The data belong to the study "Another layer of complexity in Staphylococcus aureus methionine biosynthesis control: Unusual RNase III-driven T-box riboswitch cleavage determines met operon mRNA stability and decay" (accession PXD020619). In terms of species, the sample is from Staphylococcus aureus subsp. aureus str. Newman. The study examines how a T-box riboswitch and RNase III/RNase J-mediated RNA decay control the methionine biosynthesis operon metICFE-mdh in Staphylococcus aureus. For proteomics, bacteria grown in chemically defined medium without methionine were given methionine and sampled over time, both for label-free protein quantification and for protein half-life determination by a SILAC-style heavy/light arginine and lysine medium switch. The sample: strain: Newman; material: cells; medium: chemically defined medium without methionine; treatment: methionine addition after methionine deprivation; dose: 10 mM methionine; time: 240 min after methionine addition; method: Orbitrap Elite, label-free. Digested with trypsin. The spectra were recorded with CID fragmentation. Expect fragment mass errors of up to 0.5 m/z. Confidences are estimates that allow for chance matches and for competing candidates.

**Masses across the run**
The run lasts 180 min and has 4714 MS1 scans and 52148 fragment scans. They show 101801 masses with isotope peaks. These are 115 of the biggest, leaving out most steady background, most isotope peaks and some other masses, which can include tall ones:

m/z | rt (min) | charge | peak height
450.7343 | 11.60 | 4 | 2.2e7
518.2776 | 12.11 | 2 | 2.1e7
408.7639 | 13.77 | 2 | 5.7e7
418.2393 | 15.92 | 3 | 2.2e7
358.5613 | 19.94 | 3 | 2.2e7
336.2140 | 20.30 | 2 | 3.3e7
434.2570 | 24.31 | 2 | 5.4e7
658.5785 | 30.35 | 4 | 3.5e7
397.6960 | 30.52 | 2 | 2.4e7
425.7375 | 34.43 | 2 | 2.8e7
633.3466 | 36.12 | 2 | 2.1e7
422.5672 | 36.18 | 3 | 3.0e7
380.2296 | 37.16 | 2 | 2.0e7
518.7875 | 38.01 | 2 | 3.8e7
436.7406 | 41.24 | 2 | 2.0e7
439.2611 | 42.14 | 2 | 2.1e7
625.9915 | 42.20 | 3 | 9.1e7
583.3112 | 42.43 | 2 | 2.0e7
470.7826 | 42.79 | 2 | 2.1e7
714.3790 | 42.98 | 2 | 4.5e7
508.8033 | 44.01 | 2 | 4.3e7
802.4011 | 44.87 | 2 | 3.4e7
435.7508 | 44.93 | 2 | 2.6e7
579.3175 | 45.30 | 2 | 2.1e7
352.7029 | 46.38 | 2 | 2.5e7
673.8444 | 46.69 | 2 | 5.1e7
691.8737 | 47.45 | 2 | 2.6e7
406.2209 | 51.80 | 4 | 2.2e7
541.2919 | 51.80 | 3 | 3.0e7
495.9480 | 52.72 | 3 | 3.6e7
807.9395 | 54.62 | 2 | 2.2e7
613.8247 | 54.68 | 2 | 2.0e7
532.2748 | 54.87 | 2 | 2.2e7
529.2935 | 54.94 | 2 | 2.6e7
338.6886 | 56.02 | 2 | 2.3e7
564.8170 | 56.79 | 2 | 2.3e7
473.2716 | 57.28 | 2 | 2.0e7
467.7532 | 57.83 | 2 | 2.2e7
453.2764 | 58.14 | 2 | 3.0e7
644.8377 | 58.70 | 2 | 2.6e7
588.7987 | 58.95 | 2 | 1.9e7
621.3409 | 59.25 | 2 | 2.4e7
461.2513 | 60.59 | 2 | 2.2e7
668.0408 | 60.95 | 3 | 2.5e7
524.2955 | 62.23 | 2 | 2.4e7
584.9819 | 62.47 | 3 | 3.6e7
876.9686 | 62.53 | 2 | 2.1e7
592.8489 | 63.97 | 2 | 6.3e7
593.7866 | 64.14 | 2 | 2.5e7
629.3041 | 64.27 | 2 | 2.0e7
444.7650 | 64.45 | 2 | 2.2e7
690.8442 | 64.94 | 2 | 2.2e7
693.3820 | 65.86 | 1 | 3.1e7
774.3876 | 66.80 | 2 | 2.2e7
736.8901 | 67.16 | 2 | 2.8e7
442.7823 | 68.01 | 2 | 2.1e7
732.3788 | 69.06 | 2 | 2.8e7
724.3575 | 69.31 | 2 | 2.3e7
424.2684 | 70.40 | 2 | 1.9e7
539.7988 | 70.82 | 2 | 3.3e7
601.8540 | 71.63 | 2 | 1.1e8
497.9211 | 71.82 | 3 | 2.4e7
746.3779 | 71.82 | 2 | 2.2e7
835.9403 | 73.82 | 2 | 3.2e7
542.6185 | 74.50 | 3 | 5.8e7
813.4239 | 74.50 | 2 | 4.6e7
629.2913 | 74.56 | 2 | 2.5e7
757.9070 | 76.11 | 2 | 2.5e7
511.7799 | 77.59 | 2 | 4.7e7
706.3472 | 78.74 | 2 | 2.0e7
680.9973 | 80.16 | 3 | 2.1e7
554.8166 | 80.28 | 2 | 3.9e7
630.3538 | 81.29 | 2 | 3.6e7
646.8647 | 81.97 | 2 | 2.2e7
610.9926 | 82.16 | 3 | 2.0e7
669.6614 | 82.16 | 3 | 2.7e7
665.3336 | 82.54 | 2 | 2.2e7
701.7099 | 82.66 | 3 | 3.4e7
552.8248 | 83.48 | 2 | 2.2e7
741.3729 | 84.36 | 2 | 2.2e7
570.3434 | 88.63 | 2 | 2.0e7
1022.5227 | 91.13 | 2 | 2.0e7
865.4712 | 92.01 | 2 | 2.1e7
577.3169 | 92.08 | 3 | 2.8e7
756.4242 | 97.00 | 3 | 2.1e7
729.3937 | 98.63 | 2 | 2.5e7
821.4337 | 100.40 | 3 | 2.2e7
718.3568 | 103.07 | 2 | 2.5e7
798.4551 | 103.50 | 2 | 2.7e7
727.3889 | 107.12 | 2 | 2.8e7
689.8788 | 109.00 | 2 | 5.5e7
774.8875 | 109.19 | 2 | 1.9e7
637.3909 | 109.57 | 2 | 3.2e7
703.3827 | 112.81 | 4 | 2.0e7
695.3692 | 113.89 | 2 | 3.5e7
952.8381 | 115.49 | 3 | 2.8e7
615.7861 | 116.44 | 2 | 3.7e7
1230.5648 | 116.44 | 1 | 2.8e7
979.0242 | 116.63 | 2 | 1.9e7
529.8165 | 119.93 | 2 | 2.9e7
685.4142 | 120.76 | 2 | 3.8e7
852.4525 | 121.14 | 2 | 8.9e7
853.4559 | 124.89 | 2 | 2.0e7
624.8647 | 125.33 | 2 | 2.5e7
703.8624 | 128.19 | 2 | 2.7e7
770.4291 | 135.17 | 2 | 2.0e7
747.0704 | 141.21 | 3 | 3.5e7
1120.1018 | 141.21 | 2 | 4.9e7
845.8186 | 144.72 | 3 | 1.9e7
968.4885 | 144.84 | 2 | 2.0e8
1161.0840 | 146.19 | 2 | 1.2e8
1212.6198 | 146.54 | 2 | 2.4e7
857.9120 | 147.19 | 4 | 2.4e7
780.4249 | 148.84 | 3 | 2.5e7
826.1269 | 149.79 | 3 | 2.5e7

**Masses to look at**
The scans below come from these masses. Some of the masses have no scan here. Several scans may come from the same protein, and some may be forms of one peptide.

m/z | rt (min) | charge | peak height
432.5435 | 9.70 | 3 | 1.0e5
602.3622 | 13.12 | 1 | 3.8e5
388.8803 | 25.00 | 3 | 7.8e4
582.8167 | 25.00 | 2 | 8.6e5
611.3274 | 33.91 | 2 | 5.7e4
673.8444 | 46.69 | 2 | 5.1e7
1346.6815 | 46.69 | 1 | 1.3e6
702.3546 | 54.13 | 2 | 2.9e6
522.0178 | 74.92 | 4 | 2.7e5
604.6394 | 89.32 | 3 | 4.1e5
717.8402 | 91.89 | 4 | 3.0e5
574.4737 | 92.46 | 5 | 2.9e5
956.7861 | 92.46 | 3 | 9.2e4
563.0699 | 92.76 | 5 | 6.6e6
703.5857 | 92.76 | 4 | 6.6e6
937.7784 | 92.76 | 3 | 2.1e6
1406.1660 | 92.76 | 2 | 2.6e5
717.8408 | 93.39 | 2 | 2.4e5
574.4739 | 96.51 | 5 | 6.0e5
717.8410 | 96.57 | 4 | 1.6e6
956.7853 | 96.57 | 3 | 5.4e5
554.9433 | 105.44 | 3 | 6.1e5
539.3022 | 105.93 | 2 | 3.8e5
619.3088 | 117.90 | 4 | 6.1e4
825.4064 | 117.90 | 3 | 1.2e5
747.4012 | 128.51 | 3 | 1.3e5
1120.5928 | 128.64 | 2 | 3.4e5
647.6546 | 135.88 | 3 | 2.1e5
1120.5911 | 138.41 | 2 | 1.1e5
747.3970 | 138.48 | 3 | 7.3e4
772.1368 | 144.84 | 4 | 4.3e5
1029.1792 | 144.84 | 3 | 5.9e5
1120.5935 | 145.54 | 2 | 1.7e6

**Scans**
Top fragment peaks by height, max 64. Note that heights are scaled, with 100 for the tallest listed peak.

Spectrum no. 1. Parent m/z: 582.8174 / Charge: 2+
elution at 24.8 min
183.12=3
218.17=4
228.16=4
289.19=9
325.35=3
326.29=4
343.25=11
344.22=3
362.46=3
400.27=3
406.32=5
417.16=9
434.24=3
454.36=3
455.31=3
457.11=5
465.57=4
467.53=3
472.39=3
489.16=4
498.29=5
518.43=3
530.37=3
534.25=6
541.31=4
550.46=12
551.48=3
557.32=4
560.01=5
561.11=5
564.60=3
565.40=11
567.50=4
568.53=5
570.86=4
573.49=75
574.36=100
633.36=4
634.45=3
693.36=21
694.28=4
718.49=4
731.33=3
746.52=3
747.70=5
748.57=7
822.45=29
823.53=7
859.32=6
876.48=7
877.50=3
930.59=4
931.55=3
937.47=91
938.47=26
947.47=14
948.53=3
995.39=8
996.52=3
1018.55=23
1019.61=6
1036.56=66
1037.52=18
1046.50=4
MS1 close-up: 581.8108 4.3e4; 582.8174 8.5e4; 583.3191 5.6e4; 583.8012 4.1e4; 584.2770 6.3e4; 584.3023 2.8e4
Interpreted peaks: 218.17 y2 +AK, 289.19 y3 +A, 417.16 y4 +Q, 693.36 y6 +LY, 822.45 y7 +E, 937.47 y8 +D, 1036.56 y9 +V, 228.16 b2 +KV, 343.25 b3 +D, 472.39 b4 +E, 876.48 b7 +LYQ, 947.47 b8 +A, 1018.55 b9 +A, 400.27 y4-NH3, 326.29 b3-NH3, 731.33 b6-NH3, 557.32 a5, 573.49 parent-H2O++, 694.28 y6 13C, 823.53 y7 13C, 877.50 b7 13C, 938.47 y8 13C, 948.53 b8 13C, 1037.52 y9 13C
Call: KVDELYQAAK (99%)

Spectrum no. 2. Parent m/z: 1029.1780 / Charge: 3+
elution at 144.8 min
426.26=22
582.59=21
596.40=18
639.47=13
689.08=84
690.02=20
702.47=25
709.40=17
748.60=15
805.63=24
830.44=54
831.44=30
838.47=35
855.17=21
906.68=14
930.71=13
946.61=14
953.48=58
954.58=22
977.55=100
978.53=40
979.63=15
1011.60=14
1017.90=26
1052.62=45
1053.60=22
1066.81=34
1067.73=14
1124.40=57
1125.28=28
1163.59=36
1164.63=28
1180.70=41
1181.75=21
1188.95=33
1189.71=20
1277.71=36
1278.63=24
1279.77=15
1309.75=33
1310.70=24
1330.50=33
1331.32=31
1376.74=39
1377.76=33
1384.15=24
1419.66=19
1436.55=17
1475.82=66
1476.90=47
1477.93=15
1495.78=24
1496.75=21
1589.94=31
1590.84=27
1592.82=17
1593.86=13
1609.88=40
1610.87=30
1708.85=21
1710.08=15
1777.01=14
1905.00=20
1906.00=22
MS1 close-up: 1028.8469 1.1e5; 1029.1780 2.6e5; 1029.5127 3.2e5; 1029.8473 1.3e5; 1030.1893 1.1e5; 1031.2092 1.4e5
Interpreted peaks: 596.40 y5, 709.40 y6 +L, 838.47 y7 +E, 953.48 y8 +N(deam), 1052.62 y9 +V, 1180.70 y10 +K, 1309.75 y11 +E, 1495.78 y12 +W, 748.60 y12++, 1609.88 y13 +N, 805.63 y13++, 1708.85 y14 +V, 855.17 y14++, 830.44 b7, 977.55 b8 +F, 582.59 b9++ +W, 1277.71 b10 +N, 639.47 b10++, 1376.74 b11 +V, 689.08 b11++, 1475.82 b12 +V, 1589.94 b13 +N, 1905.00 b15 +WE, 1066.81 b17++ +KV, 1124.40 b18++ +N(deam), 1188.95 b19++ +E, 1384.15 b22++ +LYN, 1419.66 b23++ +A, 946.61 b23+++, 1592.82 y13-NH3, 1163.59 b9 or y19++, 831.44 b7 13C, 954.58 y8 13C, 978.53 b8 13C, 1053.60 y9 13C, 1181.75 y10 13C, 1278.63 b10 13C, 1310.70 y11 13C, 1377.76 b11 13C, 1476.90 b12 13C, 1496.75 y12 13C, 1590.84 b13 13C, 1593.86 y13-NH3 13C, 1610.87 y13 13C, 1906.00 b15 13C
Call: RPDYINAFWNVVNWEKVN(deam)ELYNATK picked at isotope +1 (90%)

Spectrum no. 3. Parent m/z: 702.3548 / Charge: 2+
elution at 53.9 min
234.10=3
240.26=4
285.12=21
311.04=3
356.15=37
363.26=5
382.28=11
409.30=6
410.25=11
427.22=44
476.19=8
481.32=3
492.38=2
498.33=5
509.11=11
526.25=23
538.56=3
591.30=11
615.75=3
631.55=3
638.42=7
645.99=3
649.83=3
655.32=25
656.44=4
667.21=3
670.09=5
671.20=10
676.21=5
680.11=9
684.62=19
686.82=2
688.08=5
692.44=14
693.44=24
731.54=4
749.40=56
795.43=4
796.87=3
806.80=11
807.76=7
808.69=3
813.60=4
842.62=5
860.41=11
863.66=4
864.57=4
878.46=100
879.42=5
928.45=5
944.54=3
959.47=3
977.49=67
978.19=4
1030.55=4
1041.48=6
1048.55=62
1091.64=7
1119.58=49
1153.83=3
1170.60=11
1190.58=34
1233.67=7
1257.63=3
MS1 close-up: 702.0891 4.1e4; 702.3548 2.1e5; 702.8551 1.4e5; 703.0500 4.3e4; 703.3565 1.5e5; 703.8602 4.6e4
Interpreted peaks: 234.10 y2 +SK, 363.26 y3 +E, 476.19 y4 +L, 591.30 y5 +D, 692.44 y6 +T, 749.40 y7 +G, 878.46 y8 +E, 977.49 y9 +V, 1048.55 y10 +A, 1119.58 y11 +A, 1233.67 y12 +N, 285.12 b2 +(cam)-LN, 356.15 b3 +A, 427.22 b4 +A, 526.25 b5 +V, 655.32 b6 +E, 928.45 b9 +GTD, 1041.48 b10 +L, 1170.60 b11 +E, 1257.63 b12 +S, 860.41 y8-H2O, 959.47 y9-H2O, 1030.55 y10-H2O, 409.30 b4-H2O, 410.25 b4-NH3, 638.42 b6-NH3, 795.43 b8-H2O, 498.33 a5, 693.44 parent-H2O++, 656.44 b6 13C, 879.42 y8 13C
Call: (cam)-LNAAVEGTDLESK (65%)

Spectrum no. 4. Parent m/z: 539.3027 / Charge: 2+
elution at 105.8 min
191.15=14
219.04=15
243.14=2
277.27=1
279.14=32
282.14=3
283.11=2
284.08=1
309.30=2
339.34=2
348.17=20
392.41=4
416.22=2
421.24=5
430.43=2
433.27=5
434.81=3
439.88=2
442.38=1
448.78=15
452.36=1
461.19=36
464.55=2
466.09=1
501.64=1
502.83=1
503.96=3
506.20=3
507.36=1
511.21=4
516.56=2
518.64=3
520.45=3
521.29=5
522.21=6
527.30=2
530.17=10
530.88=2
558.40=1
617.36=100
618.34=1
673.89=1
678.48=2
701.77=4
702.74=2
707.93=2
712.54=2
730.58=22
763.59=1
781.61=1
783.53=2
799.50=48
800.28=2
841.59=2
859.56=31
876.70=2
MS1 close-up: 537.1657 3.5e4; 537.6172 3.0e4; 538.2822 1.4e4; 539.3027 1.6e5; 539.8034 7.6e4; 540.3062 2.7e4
Interpreted peaks: 279.14 y2 +PY, 392.41 y3 +L, 520.45 y4 +K, 617.36 y5 +P, 309.30 y5++, 730.58 y6 +L, 859.56 y7 +E, 503.96 y8++ +F, 219.04 b2 +AF, 348.17 b3 +E, 461.19 b4 +L, 799.50 b7 +PKL, 448.78 b8++ +P, 191.15 a2, 433.27 a4, 530.17 parent-H2O++, 618.34 y5 13C
Call: AFELPKLPY (99%)

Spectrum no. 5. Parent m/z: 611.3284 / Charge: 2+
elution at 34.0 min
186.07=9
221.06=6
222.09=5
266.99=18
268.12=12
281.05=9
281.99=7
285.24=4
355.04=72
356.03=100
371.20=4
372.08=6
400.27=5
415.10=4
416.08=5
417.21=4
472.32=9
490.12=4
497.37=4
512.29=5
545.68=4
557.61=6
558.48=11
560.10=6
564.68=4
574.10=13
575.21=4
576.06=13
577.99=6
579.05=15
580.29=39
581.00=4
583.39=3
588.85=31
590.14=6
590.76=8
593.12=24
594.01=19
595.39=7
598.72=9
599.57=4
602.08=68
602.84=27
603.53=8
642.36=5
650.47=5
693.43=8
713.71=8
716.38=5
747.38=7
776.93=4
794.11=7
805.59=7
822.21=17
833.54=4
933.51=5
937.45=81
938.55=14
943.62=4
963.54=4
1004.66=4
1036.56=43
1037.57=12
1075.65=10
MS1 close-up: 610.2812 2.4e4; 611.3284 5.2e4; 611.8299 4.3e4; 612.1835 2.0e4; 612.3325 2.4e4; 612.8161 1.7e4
Against scan 1, this peptide measures about 57.02 Da heavier. Recurring here: that scan's y4, y6, y8 and y9. Shifted by that mass: scan 1's b2 to 285.24, b7 to 933.51, b8 to 1004.66, b9 to 1075.65.
Interpreted peaks: 417.21 y4, 580.29 y5 +Y, 693.43 y6 +L, 937.45 y8 +DE, 1036.56 y9 +V, 285.24 b2 +K(cam)V, 642.36 b5 +DEL, 933.51 b7 +YQ, 1004.66 b8 +A, 1075.65 b9 +A, 512.29 b4-NH3, 602.08 parent-H2O++, 938.55 y8 13C, 1037.57 y9 13C
Call: K(cam)VDELYQAAK (65%); (cam)-KVDELYQAAK (25%)

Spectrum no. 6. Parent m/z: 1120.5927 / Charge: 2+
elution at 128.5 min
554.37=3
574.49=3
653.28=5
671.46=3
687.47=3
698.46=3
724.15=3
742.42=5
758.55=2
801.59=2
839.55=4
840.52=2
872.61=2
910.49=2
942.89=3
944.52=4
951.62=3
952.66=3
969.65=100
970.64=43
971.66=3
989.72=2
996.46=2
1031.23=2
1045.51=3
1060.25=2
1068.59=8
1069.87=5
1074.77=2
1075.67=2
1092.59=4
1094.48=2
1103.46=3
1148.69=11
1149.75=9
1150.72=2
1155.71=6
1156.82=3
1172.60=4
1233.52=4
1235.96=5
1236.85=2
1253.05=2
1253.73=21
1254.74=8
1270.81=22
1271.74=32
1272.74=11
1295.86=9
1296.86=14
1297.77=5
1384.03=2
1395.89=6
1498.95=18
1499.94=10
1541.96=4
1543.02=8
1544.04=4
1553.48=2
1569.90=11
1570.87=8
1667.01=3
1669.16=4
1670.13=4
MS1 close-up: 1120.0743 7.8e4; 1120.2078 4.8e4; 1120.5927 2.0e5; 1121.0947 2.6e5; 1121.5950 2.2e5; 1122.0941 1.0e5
Interpreted peaks: 574.49 y5, 687.47 y6 +I, 801.59 y7 +N, 872.61 y8 +A, 969.65 y9 +P, 1270.81 y12 +DSV, 1498.95 y14 +N(deam)L, 1569.90 y15 +A, 671.46 b6, 742.42 b7 +A, 1172.60 b11, 1271.74 b12 +V, 1667.01 b16, 951.62 y9-H2O, 554.37 b5-H2O, 839.55 b8-H2O, 1068.59 b10-NH3 or y10, 1253.73 b12-H2O or y12-NH3, 1272.74 b12 13C, 1499.94 y14 13C, 1570.87 y15 13C
Call: SIEEIVAN(deam)LDSVPANIQTAVR (98%)

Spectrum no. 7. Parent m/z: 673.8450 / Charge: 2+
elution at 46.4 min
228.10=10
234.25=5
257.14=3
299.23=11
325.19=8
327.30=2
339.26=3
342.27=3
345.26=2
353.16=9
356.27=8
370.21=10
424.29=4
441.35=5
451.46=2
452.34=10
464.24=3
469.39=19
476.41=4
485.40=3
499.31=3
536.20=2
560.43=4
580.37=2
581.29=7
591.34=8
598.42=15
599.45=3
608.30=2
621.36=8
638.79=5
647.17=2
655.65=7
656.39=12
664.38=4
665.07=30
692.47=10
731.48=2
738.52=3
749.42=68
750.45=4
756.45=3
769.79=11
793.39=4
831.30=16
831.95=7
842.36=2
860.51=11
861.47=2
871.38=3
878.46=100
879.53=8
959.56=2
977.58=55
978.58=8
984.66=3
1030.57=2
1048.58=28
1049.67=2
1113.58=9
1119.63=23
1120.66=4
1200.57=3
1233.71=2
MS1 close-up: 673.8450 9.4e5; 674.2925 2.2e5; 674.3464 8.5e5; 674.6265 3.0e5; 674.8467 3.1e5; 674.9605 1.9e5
Interpreted peaks: 234.25 y2 +SK, 476.41 y4 +LE, 591.34 y5 +D, 692.47 y6 +T, 749.42 y7 +G, 878.46 y8 +E, 977.58 y9 +V, 1048.58 y10 +A, 1119.63 y11 +A, 560.43 y11++, 1233.71 y12 +N, 228.10 b2 +LN, 299.23 b3 +A, 370.21 b4 +A, 469.39 b5 +V, 598.42 b6 +E, 756.45 b8 +GT, 871.38 b9 +D, 984.66 b10 +L, 1113.58 b11 +E, 1200.57 b12 +S, 345.26 y3-H2O, 731.48 y7-H2O, 860.51 y8-H2O, 959.56 y9-H2O, 1030.57 y10-H2O, 353.16 b4-NH3, 451.46 b5-H2O, 452.34 b5-NH3, 580.37 b6-H2O, 581.29 b6-NH3, 738.52 b8-H2O, 342.27 a4, 441.35 a5, 665.07 parent-H2O++, 599.45 b6 13C, 750.45 y7 13C, 879.53 y8 13C, 978.58 y9 13C, 1049.67 y10 13C, 1120.66 y11 13C
Call: LNAAVEGTDLESK (99%)

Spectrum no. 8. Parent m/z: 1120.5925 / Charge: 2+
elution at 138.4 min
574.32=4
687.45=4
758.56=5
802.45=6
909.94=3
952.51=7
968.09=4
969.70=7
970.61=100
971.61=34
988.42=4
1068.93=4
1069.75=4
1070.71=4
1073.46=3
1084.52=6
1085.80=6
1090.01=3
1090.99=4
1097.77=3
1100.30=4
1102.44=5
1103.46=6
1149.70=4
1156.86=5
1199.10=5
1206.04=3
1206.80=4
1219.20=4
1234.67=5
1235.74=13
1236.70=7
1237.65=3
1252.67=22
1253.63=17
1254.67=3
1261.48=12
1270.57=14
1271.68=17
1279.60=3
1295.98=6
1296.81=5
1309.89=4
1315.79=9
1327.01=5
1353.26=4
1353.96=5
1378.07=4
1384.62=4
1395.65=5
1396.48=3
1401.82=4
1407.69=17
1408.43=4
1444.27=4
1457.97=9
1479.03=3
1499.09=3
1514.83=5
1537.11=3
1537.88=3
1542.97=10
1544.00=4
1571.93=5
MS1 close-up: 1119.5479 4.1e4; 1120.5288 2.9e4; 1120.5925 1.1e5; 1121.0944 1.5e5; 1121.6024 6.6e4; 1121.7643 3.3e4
Interpreted peaks: 574.32 y5, 687.45 y6 +I, 802.45 y7 +N(deam), 970.61 y9 +PA, 1271.68 y12 +DSV, 1384.62 y13 +L, 969.70 b9, 1084.52 b10 +D, 1270.57 b12 +SV, 1252.67 b12-H2O, 971.61 y9 13C
Call: SIEEIVANLDSVPAN(deam)IQTAVR (85%)

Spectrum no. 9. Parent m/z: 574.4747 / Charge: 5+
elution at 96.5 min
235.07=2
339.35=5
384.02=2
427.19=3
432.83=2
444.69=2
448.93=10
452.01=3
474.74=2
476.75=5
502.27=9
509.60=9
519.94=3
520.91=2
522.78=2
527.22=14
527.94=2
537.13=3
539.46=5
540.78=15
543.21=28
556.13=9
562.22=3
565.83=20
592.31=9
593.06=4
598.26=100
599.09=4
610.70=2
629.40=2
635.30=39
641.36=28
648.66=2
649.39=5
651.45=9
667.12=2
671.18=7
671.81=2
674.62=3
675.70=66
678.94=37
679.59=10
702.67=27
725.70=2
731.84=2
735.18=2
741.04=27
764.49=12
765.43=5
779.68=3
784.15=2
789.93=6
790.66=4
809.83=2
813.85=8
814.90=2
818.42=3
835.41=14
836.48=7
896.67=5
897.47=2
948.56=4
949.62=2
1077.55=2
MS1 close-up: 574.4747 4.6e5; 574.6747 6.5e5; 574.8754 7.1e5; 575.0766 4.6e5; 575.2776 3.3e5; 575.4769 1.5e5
Interpreted peaks: 427.19 y3 +HDR, 339.35 y5++ +IH, 565.83 y13+++, 896.67 y14++ +P, 598.26 y14+++, 641.36 y15+++ +E, 678.94 y16+++ +L, 702.67 y17+++ +A, 741.04 y18+++ +D, 502.27 b4, 649.39 b5 +F, 764.49 b6 +D, 835.41 b7 +A, 948.56 b8 +L, 1077.55 b9 +E, 765.43 b6 13C, 836.48 b7 13C, 949.62 b8 13C
Call: (cam)-LPYAFDALEPHFDKETMEIHHDR (70%)

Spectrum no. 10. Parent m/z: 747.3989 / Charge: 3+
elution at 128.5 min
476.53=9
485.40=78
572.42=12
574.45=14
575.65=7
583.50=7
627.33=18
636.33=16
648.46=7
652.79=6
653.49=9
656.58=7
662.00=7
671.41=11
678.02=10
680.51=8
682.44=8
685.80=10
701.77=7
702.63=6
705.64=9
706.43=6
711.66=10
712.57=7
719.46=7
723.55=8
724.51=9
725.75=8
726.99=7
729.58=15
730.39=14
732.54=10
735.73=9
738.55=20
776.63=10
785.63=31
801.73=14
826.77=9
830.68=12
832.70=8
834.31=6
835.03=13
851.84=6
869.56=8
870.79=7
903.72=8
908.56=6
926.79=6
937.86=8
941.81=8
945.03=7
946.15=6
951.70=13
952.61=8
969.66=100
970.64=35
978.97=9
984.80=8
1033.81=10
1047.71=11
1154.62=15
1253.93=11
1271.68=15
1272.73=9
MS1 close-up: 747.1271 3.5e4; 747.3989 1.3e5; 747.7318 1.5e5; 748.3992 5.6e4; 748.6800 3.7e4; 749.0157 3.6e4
Same neutral mass as scan 6, in a different charge state and at about the same time. The peaks in common include scan 6's b6, b12, y5 and y9.
Interpreted peaks: 574.45 y5, 969.66 y9, 485.40 y9++, 785.63 y15++, 835.03 y16++ +V, 572.42 b5, 671.41 b6 +V, 1271.68 b12, 1033.81 b20++, 951.70 y9-H2O, 776.63 y15-H2O++, 653.49 b6-H2O, 724.51 b7-H2O, 1154.62 b11-H2O, 711.66 b14-H2O++, 636.33 b12++ or y12++, 575.65 y5 13C, 1272.73 b12 13C
Call: SIEEIVAN(deam)LDSVPANIQTAVR (75%); SIEEIVANLDSVPAN(deam)IQTAVR (5%)

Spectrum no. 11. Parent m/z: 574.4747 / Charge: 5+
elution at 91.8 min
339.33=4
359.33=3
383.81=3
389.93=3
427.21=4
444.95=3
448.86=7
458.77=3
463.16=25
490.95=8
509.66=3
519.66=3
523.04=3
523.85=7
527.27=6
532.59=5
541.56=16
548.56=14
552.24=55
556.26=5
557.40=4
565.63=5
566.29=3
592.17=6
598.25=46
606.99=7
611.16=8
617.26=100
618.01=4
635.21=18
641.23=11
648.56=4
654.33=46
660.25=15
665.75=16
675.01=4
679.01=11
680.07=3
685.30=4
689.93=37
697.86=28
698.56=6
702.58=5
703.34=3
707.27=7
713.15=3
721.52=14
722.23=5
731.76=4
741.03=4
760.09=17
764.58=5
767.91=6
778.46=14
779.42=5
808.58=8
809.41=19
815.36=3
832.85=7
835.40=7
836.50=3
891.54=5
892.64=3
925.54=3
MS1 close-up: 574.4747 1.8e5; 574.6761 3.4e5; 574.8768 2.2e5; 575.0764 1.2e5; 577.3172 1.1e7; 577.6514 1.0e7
Interpreted peaks: 617.26 y14+++, 697.86 y16+++ +LE, 592.17 b5, 707.27 b6 +D, 778.46 b7 +A, 891.54 b8 +L, 660.25 y15+++ or y5-NH3, 892.64 b8 13C
Call: LPYAFDALEPH(cam)FDKETMEIHHDR (50%); LPYAFDALE(cam)PHFDKETMEIHHDR (15%)

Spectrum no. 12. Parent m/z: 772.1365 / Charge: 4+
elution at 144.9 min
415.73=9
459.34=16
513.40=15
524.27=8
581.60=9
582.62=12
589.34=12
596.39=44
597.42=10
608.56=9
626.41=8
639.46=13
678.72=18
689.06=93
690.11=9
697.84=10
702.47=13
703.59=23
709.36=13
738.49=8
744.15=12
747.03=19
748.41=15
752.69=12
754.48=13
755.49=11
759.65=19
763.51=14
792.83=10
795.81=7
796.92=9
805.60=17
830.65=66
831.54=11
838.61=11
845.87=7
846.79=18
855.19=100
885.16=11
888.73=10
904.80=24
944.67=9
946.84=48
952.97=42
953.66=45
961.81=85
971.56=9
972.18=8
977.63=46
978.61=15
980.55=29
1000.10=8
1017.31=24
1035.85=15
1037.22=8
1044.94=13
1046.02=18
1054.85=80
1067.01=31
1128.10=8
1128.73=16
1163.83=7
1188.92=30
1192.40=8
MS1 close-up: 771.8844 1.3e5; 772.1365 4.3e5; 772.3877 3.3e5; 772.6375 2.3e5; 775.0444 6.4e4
Interpreted peaks: 596.39 y5, 709.36 y6 +L, 838.61 y7 +E, 953.66 y8 +N(deam), 748.41 y12++, 805.60 y13++ +N, 855.19 y14++ +V, 904.80 y15++ +V, 961.81 y16++ +N, 1054.85 y17++ +W, 1128.10 y18++ +F, 759.65 b6, 830.65 b7 +A, 977.63 b8 +F, 582.62 b9++ +W, 639.46 b10++ +N, 689.06 b11++ +V, 738.49 b12++ +V, 795.81 b13++ +N, 888.73 b14++ +W, 952.97 b15++ +E, 1017.31 b16++ +K, 1067.01 b17++ +V, 1188.92 b19++ +N(deam)E, 946.84 b23+++, 597.42 y5 13C, 831.54 b7 13C, 978.61 b8 13C
Call: RPDYINAFWNVVNWEKVN(deam)ELYNATK picked at isotope +1 (70%); RPDYINAFWNVVN(deam)WEKVNELYNATK picked at isotope +1 (20%)

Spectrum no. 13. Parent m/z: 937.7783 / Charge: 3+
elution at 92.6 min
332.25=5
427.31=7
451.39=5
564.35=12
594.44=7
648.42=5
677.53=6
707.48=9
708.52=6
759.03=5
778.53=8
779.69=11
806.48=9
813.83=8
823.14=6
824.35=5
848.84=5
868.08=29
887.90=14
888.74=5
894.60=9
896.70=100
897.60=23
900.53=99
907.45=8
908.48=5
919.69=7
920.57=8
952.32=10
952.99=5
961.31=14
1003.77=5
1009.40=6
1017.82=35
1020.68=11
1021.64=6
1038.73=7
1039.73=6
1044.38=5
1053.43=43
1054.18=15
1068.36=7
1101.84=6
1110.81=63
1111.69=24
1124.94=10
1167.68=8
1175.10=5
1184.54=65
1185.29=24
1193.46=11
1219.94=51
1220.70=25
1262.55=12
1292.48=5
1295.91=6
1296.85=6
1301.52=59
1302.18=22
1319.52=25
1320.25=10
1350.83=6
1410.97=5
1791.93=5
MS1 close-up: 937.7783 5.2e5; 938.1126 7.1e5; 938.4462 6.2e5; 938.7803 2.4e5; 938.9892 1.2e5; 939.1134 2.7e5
Interpreted peaks: 564.35 y4, 677.53 y5 +I, 806.48 y6 +E, 1038.73 y8 +TM, 1167.68 y9 +E, 648.42 y10++ +K, 779.69 y12++ +FD, 1791.93 y14 +PH, 896.70 y14++, 961.31 y15++ +E, 1017.82 y16++ +L, 1053.43 y17++ +A, 1110.81 y18++ +D, 1184.54 y19++ +F, 1219.94 y20++ +A, 1301.52 y21++ +Y, 868.08 y21+++, 900.53 y22+++ +P, 707.48 b6, 778.53 b7 +A, 1020.68 b9 +LE, 759.03 b13++, 823.14 b14++ +K, 1003.77 b17++ +ETM, 1068.36 b18++ +E, 1124.94 b19++ +I, 1193.46 b20++ +H, 1319.52 b22++ +HD, 1175.10 y19-H2O++, 813.83 b14-H2O++ or y20+++, 952.32 y15-H2O++ or y15-NH3++, 1021.64 b9 13C
Call: LPYAFDALEPHFDKETMEIHHDR (99%)

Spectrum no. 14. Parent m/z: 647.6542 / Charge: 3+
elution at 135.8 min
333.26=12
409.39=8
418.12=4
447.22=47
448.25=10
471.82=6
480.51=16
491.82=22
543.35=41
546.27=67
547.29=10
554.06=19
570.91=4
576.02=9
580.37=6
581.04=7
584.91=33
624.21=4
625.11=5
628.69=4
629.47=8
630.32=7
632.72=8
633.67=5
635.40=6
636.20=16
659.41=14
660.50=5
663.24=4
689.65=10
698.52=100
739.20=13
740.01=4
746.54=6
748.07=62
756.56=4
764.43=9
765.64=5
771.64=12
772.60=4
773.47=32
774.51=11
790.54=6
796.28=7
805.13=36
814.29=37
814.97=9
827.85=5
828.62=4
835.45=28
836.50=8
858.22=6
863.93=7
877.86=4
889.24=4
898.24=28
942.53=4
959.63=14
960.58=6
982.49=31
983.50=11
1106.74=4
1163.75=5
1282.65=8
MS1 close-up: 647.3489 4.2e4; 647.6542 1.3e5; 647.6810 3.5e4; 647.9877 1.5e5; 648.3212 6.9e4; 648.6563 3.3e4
Interpreted peaks: 333.26 y2 +WK, 447.22 y3 +N, 546.27 y4 +V, 659.41 y5 +I, 773.47 y6 +N, 959.63 y7 +W, 480.51 y7++, 1106.74 y8 +F, 554.06 y8++, 663.24 b5, 764.43 b6 +T, 835.45 b7 +A, 982.49 b8 +F, 491.82 b8++, 584.91 b9++ +W, 1282.65 b10 +N, 698.52 b11++ +I, 748.07 b12++ +V, 805.13 b13++ +N, 898.24 b14++ +W, 942.53 y7-NH3, 576.02 b9-H2O++, 689.65 b11-H2O++, 448.25 y3 13C, 547.29 y4 13C, 660.50 y5 13C, 774.51 y6 13C, 836.50 b7 13C, 960.58 y7 13C, 983.50 b8 13C
Call: RPDYMTAFWNIVNWK (99%)

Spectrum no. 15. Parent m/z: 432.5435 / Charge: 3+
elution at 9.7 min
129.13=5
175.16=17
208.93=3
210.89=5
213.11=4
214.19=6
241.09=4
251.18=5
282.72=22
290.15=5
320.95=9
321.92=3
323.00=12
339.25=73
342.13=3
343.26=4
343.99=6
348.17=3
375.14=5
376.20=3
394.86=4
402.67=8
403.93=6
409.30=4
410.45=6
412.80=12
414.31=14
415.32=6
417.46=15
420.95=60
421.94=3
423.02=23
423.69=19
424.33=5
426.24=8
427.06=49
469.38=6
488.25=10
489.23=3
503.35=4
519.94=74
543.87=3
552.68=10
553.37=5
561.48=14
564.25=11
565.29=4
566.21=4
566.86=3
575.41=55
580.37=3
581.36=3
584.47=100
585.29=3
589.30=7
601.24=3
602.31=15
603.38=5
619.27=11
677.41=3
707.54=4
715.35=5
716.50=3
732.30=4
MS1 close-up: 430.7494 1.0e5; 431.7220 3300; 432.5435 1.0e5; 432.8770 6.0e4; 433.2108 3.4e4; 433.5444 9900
Relative to scan 13, the neutral mass is about 1515.70 Da lighter. Shared peaks include scan 13's y4 and y5. Moved by the same mass, divided by the ion's charge: scan 13's b22++ to 561.48 (b9++ here).
Interpreted peaks: 175.16 y1 +R, 290.15 y2 +D, 427.06 y3 +H, 564.25 y4 +H, 282.72 y4++, 677.41 y5 +I, 339.25 y5++, 469.38 y7++ +ME, 519.94 y8++ +T, 584.47 y9++ +E, 619.27 b5, 732.30 b6 +I, 561.48 b9++ +HHD, 575.41 y9-H2O++, 426.24 b7-H2O++, 565.29 y4 13C
Call: KETMEIHHDR (99%)

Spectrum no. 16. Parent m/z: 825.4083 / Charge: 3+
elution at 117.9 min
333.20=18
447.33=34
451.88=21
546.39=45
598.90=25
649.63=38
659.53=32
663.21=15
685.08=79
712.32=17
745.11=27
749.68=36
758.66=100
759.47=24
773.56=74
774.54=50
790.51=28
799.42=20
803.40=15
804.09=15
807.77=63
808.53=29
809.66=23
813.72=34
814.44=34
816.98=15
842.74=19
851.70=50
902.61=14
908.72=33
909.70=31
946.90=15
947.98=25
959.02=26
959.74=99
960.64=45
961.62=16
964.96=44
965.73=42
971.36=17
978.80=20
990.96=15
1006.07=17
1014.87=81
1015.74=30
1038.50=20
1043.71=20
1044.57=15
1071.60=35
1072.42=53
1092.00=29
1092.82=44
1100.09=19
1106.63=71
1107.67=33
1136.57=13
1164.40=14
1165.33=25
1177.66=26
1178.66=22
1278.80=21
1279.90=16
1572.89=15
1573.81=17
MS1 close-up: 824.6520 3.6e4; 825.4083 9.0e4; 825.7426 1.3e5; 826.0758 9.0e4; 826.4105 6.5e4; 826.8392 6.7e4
Relative to scan 14, this peptide measures about 533.26 Da heavier. Shared peaks include that scan's y2, y3, y4, y5, y6, y7 and y8. Shifted by that mass, divided by the ion's charge: scan 14's b8++ to 758.66 (b12++ here), b9++ to 851.70 (b13++ here), b11++ to 964.96 (b15++ here), b12++ to 1014.87 (b16++ here), b13++ to 1071.60 (b17++ here).
Interpreted peaks: 333.20 y2 +WK, 447.33 y3 +N, 546.39 y4 +V, 659.53 y5 +I, 773.56 y6 +N, 959.74 y7 +W, 1106.63 y8 +F, 1177.66 y9 +A, 1278.80 y10 +T, 1572.89 y12 +YM, 971.36 y15++ +RPD, 1092.00 y17++ +NK, 902.61 b7, 451.88 b7++, 598.90 b9++ +YM, 649.63 b10++ +T, 685.08 b11++ +A, 758.66 b12++ +F, 851.70 b13++ +W, 908.72 b14++ +N, 964.96 b15++ +I, 1014.87 b16++ +V, 1071.60 b17++ +N, 749.68 b12-H2O++, 960.64 y7 13C, 1107.67 y8 13C, 1279.90 y10 13C, 1573.81 y12 13C
Call: YQNKRPDYMTAFWNIVNWK (99%)

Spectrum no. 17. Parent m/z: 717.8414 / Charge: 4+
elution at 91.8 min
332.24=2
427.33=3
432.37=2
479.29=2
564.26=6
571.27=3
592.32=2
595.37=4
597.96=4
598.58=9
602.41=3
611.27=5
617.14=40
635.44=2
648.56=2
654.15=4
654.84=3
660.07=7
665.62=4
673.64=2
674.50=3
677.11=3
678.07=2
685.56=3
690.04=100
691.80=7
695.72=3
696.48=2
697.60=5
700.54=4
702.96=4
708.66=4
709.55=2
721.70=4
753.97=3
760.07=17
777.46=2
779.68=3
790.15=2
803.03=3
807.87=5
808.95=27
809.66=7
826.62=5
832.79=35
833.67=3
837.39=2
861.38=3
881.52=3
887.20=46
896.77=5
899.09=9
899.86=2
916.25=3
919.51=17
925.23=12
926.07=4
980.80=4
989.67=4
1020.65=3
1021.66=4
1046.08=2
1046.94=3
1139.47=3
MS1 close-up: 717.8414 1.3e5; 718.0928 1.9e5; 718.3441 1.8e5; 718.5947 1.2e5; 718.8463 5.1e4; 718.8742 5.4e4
Interpreted peaks: 564.26 y4, 807.87 y12++, 925.23 y14++ +PH, 617.14 y14+++, 989.67 y15++ +E, 1046.08 y16++ +L, 760.07 y18+++ +DA, 832.79 y20+++ +AF, 887.20 y21+++ +Y, 592.32 b5, 899.09 b22+++, 808.95 y19+++ or b20-H2O+++, 919.51 y7-H2O or y22+++
Call: LPYAFDALEPHFD(cam)KETMEIHHDR (15%); LPYAFDALEPH(cam)FDKETMEIHHDR (15%); LPYAFDALEPHFDK(cam)ETMEIHHDR (15%); LPYAFDALEPHFDKETM(cam)EIHHDR (5%)

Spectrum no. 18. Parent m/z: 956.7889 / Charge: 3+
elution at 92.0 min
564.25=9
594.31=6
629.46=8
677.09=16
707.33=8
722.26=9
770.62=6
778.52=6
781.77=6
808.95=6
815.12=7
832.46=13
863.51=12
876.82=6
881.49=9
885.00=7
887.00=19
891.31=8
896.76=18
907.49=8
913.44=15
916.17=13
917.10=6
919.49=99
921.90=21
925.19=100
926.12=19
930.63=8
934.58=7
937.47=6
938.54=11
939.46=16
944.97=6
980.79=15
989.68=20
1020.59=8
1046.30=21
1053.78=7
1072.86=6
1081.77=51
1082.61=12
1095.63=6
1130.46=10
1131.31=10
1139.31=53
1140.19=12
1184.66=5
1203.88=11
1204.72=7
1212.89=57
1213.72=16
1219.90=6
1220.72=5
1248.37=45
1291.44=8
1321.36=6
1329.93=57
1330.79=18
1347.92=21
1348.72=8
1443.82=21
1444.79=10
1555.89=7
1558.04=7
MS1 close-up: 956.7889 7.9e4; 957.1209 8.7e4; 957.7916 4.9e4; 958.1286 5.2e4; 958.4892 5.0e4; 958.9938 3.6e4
Interpreted peaks: 564.25 y4, 937.47 y7 +MEI, 925.19 y14++, 989.68 y15++ +E, 1046.30 y16++ +L, 1081.77 y17++ +A, 1139.31 y18++ +D, 1212.89 y19++ +F, 1248.37 y20++ +A, 832.46 y20+++, 1329.93 y21++ +Y, 887.00 y21+++, 919.49 y22+++ +P, 707.33 b6, 891.31 b8 +AL, 1020.59 b9 +E, 1347.92 b22++, 863.51 a8, 916.17 b15++ or y14-H2O++
Call: LPYAFDALEPH(cam)FDKETMEIHHDR (25%); LPYAFDALEPHFDK(cam)ETMEIHHDR (10%); LPYAFDALEPHFDKETME(cam)IHHDR (10%); LPYAFDALEPHFDKETMEIH(cam)HDR (5%)

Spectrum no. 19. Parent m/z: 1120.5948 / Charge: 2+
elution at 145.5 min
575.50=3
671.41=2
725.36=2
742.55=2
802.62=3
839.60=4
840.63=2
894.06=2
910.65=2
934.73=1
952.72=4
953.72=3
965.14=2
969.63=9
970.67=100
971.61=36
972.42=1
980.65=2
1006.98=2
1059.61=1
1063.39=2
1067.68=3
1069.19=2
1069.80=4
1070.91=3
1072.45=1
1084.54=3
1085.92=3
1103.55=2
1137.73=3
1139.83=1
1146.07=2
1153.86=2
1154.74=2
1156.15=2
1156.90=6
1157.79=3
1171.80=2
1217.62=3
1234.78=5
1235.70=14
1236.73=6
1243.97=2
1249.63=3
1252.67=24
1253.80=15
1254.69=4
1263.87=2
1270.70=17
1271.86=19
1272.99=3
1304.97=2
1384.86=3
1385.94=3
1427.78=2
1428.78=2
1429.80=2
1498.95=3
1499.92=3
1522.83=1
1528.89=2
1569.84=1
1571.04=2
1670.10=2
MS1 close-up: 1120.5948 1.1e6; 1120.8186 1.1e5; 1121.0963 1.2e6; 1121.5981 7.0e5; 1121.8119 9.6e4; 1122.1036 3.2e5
The same precursor as scan 8, but 7 min later. A modification may sit on another residue here, which would move the fragments between the two sites. Shared peaks include that scan's b9, b10, b12, y7, y9, y12 and y13.
Interpreted peaks: 575.50 y5, 802.62 y7 +NI, 970.67 y9 +PA, 1069.80 y10 +V, 1156.90 y11 +S, 1271.86 y12 +D, 1384.86 y13 +L, 1498.95 y14 +N, 969.63 b9, 1084.54 b10 +D, 1171.80 b11 +S, 1270.70 b12 +V, 839.60 b8-NH3, 1067.68 b10-NH3, 1153.86 b11-H2O, 1252.67 b12-H2O, 840.63 b8-NH3 13C, 971.61 y9 13C, 1070.91 y10 13C, 1157.79 y11 13C, 1272.99 y12 13C, 1385.94 y13 13C, 1499.92 y14 13C
Call: SIEEIVANLDSVPANIQ(deam)TAVR (60%); SIEEIVANLDSVPAN(deam)IQTAVR (25%)

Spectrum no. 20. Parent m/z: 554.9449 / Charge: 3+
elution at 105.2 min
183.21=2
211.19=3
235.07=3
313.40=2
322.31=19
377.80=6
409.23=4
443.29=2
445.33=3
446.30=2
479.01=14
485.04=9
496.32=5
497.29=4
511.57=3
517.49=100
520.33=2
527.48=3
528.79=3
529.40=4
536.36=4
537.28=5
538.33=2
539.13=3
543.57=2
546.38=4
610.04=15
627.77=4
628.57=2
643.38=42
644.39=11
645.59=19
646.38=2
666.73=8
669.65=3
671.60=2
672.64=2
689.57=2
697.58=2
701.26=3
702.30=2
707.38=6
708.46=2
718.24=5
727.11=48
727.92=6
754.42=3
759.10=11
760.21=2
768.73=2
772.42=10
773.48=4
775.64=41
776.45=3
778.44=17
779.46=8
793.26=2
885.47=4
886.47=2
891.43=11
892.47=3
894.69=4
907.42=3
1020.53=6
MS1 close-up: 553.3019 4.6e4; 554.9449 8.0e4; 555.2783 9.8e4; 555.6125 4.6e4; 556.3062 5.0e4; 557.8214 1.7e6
Compared with scan 13, the neutral mass is about 1148.50 Da lighter. Shared peaks include scan 13's b6, b7, b9 and b13++. Shifted by that mass, divided by the ion's charge: scan 13's y14 to 643.38 (y5 here), y14++ to 322.31 (y5++ here), y16++ to 443.29 (y7++ here), y17++ to 479.01 (y8++ here), y18++ to 536.36 (y9++ here).
Interpreted peaks: 409.23 y3 +FDK, 546.38 y4 +H, 643.38 y5 +P, 322.31 y5++, 772.42 y6 +E, 885.47 y7 +L, 443.29 y7++, 479.01 y8++ +A, 536.36 y9++ +D, 610.04 y10++ +F, 645.59 y11++ +A, 727.11 y12++ +Y, 485.04 y12+++, 775.64 y13++ +P, 517.49 y13+++, 211.19 b2 +LP, 445.33 b4 +YA, 707.38 b6 +FD, 778.44 b7 +A, 891.43 b8 +L, 1020.53 b9 +E, 759.10 b13++, 754.42 y6-H2O, 183.21 a2, 644.39 y5 13C, 708.46 b6 13C, 773.48 y6 13C, 779.46 b7 13C, 886.47 y7 13C, 892.47 b8 13C
Call: LPYAFDALEPHFDK (99%)

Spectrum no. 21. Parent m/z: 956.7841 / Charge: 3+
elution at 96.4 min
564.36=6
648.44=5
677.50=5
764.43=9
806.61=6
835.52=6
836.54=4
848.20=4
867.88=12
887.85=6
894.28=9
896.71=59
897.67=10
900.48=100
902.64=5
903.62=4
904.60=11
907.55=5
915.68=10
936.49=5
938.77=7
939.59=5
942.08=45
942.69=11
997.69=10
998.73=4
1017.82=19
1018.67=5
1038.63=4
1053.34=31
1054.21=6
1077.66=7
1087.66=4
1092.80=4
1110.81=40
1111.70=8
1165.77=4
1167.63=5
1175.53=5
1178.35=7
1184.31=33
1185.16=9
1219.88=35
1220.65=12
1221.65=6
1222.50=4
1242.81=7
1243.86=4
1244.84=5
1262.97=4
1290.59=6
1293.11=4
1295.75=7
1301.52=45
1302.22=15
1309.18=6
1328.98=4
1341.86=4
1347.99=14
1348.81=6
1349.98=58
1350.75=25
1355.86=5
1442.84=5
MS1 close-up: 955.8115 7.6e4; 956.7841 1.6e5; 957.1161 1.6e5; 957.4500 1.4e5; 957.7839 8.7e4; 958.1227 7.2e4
Against scan 13, the neutral mass is about 57.02 Da heavier. Recurring here: that scan's y16++, y17++, y18++, y19++, y20++, y21++, y21+++ and y22+++. Moved by the same mass, divided by the ion's charge: scan 13's b6 to 764.43, b7 to 835.52, b9 to 1077.66, b22++ to 1347.99.
Interpreted peaks: 564.36 y4, 677.50 y5 +I, 1038.63 y8 +TME, 1167.63 y9 +E, 1295.75 y10 +K, 896.71 y14++, 1017.82 y16++ +LE, 1053.34 y17++ +A, 1110.81 y18++ +D, 1184.31 y19++ +F, 1219.88 y20++ +A, 1301.52 y21++ +Y, 867.88 y21+++, 1349.98 y22++ +P, 900.48 y22+++, 764.43 b6, 835.52 b7 +A, 1077.66 b9 +LE, 1347.99 b22++, 894.28 y22-H2O+++, 836.54 b7 13C
Call: (cam)-LPYAFDALEPHFDKETMEIHHDR (80%)

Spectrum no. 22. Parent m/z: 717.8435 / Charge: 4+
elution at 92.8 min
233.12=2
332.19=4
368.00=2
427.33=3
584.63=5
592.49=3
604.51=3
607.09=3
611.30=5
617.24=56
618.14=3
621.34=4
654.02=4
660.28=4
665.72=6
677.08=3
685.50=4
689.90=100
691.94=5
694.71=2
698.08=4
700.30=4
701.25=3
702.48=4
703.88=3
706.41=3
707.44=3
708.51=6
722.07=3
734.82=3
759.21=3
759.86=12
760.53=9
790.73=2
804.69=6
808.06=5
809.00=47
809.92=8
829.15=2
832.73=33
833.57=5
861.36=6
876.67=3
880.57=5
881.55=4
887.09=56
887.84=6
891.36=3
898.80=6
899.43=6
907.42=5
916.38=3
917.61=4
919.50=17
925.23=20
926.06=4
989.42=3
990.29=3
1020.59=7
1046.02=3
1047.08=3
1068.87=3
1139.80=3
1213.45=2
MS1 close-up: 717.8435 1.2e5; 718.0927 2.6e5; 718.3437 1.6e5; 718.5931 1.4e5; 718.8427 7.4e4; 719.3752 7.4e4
Interpreted peaks: 621.34 y4, 808.06 y12++, 925.23 y14++ +PH, 617.24 y14+++, 989.42 y15++ +E, 1046.02 y16++ +L, 759.86 y18+++ +DA, 809.00 y19+++ +F, 832.73 y20+++ +A, 887.09 y21+++ +Y, 919.50 y22+++ +P, 707.44 b6, 891.36 b8 +AL, 1020.59 b9 +E, 760.53 b7-H2O
Call: LPYAFDALEPHFDKETMEIH(cam)HDR (30%); LPYAFDALEPHFDKETMEIHH(cam)DR (15%); LPYAFDALEPHFDK(cam)ETMEIHHDR (10%)

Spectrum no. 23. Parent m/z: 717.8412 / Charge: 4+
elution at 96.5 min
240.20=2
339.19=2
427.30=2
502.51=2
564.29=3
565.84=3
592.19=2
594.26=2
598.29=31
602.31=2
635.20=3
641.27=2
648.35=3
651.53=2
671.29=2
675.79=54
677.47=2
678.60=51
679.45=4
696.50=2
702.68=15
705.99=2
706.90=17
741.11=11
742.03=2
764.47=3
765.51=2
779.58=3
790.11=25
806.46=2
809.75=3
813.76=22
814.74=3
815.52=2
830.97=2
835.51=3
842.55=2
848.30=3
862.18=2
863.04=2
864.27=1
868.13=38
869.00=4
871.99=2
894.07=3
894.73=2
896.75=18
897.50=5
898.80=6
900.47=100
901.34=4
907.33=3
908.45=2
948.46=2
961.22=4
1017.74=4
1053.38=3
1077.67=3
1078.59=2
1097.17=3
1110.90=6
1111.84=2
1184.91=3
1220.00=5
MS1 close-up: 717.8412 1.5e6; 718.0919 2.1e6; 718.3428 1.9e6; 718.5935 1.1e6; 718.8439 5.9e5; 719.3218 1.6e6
Against scan 13, this peptide measures about 57.02 Da heavier. Shared peaks include scan 13's y4, y12++, y14++, y15++, y16++, y21+++ and y22+++. Moved by the same mass: that scan's b6 to 764.47, b7 to 835.51, b9 to 1077.67.
Interpreted peaks: 427.30 y3 +HDR, 564.29 y4 +H, 779.58 y12++, 896.75 y14++ +PH, 598.29 y14+++, 961.22 y15++ +E, 1017.74 y16++ +L, 678.60 y16+++, 702.68 y17+++ +A, 741.11 y18+++ +D, 790.11 y19+++ +F, 813.76 y20+++ +A, 868.13 y21+++ +Y, 900.47 y22+++ +P, 764.47 b6, 835.51 b7 +A, 948.46 b8 +L, 1077.67 b9 +E, 765.51 b6 13C, 1078.59 b9 13C
Call: (cam)-LPYAFDALEPHFDKETMEIHHDR (80%)

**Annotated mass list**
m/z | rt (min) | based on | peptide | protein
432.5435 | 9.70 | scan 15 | KETMEIHHDR | sodA
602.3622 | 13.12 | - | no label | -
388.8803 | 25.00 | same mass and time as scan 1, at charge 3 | KVDELYQAAK | a variant or close relative of sodA
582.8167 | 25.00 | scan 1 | KVDELYQAAK | a variant or close relative of sodA
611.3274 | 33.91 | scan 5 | K(cam)VDELYQAAK (site uncertain) | a variant or close relative of sodA
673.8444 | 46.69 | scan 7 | LNAAVEGTDLESK | sodA
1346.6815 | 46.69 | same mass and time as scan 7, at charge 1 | LNAAVEGTDLESK | sodA
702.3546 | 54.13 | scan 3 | (cam)-LNAAVEGTDLESK (uncertain) | sodA, if the peptide is right
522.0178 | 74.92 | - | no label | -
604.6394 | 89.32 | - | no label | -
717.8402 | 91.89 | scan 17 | LPYAFDALEPHFD(cam)KETMEIHHDR (only a guess) | sodA, if the peptide is right
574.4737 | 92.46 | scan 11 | LPYAFDALEPH(cam)FDKETMEIHHDR (only a guess) | sodA, if the peptide is right
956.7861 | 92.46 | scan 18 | LPYAFDALEPH(cam)FDKETMEIHHDR (only a guess) | sodA, if the peptide is right
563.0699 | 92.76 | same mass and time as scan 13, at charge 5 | LPYAFDALEPHFDKETMEIHHDR | sodA
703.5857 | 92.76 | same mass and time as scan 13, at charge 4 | LPYAFDALEPHFDKETMEIHHDR | sodA
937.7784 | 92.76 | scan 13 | LPYAFDALEPHFDKETMEIHHDR | sodA
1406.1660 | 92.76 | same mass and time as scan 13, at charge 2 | LPYAFDALEPHFDKETMEIHHDR | sodA
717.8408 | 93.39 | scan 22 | LPYAFDALEPHFDKETMEIH(cam)HDR (only a guess) | sodA, if the peptide is right
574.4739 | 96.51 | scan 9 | (cam)-LPYAFDALEPHFDKETMEIHHDR (uncertain) | sodA, if the peptide is right
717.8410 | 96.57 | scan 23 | (cam)-LPYAFDALEPHFDKETMEIHHDR (uncertain) | sodA, if the peptide is right
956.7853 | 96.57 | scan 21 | (cam)-LPYAFDALEPHFDKETMEIHHDR (uncertain) | sodA, if the peptide is right
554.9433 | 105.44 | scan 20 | LPYAFDALEPHFDK | sodA
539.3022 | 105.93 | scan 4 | AFELPKLPY | sodA
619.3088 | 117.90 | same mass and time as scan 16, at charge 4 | YQNKRPDYMTAFWNIVNWK | a variant or close relative of sodA
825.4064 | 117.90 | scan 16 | YQNKRPDYMTAFWNIVNWK | a variant or close relative of sodA
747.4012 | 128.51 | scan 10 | SIEEIVAN(deam)LDSVPANIQTAVR (site uncertain) | sodA
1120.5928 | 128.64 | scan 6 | SIEEIVAN(deam)LDSVPANIQTAVR | sodA
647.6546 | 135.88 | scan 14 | RPDYMTAFWNIVNWK | a variant or close relative of sodA
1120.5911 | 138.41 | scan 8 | SIEEIVANLDSVPAN(deam)IQTAVR | sodA
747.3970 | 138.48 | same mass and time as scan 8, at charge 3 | SIEEIVANLDSVPAN(deam)IQTAVR | sodA
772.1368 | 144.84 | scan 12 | RPDYINAFWNVVNWEKVN(deam)ELYNATK picked at isotope +1 (uncertain) | a variant or close relative of sodA
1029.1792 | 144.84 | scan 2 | RPDYINAFWNVVNWEKVN(deam)ELYNATK picked at isotope +1 | a variant or close relative of sodA
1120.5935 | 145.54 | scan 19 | SIEEIVANLDSVPANIQ(deam)TAVR (site uncertain) | sodA

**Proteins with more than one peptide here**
- Scans 1, 2, 4, 5, 6, 7, 8, 10, 12, 13, 14, 15, 16, 19 and 20: 10 peptides of Superoxide dismutase [Mn/Fe] 1 (sodA, P0A0J1) or of its close relatives. Scans 3, 9, 11, 17, 18, 21, 22 and 23 may belong here too.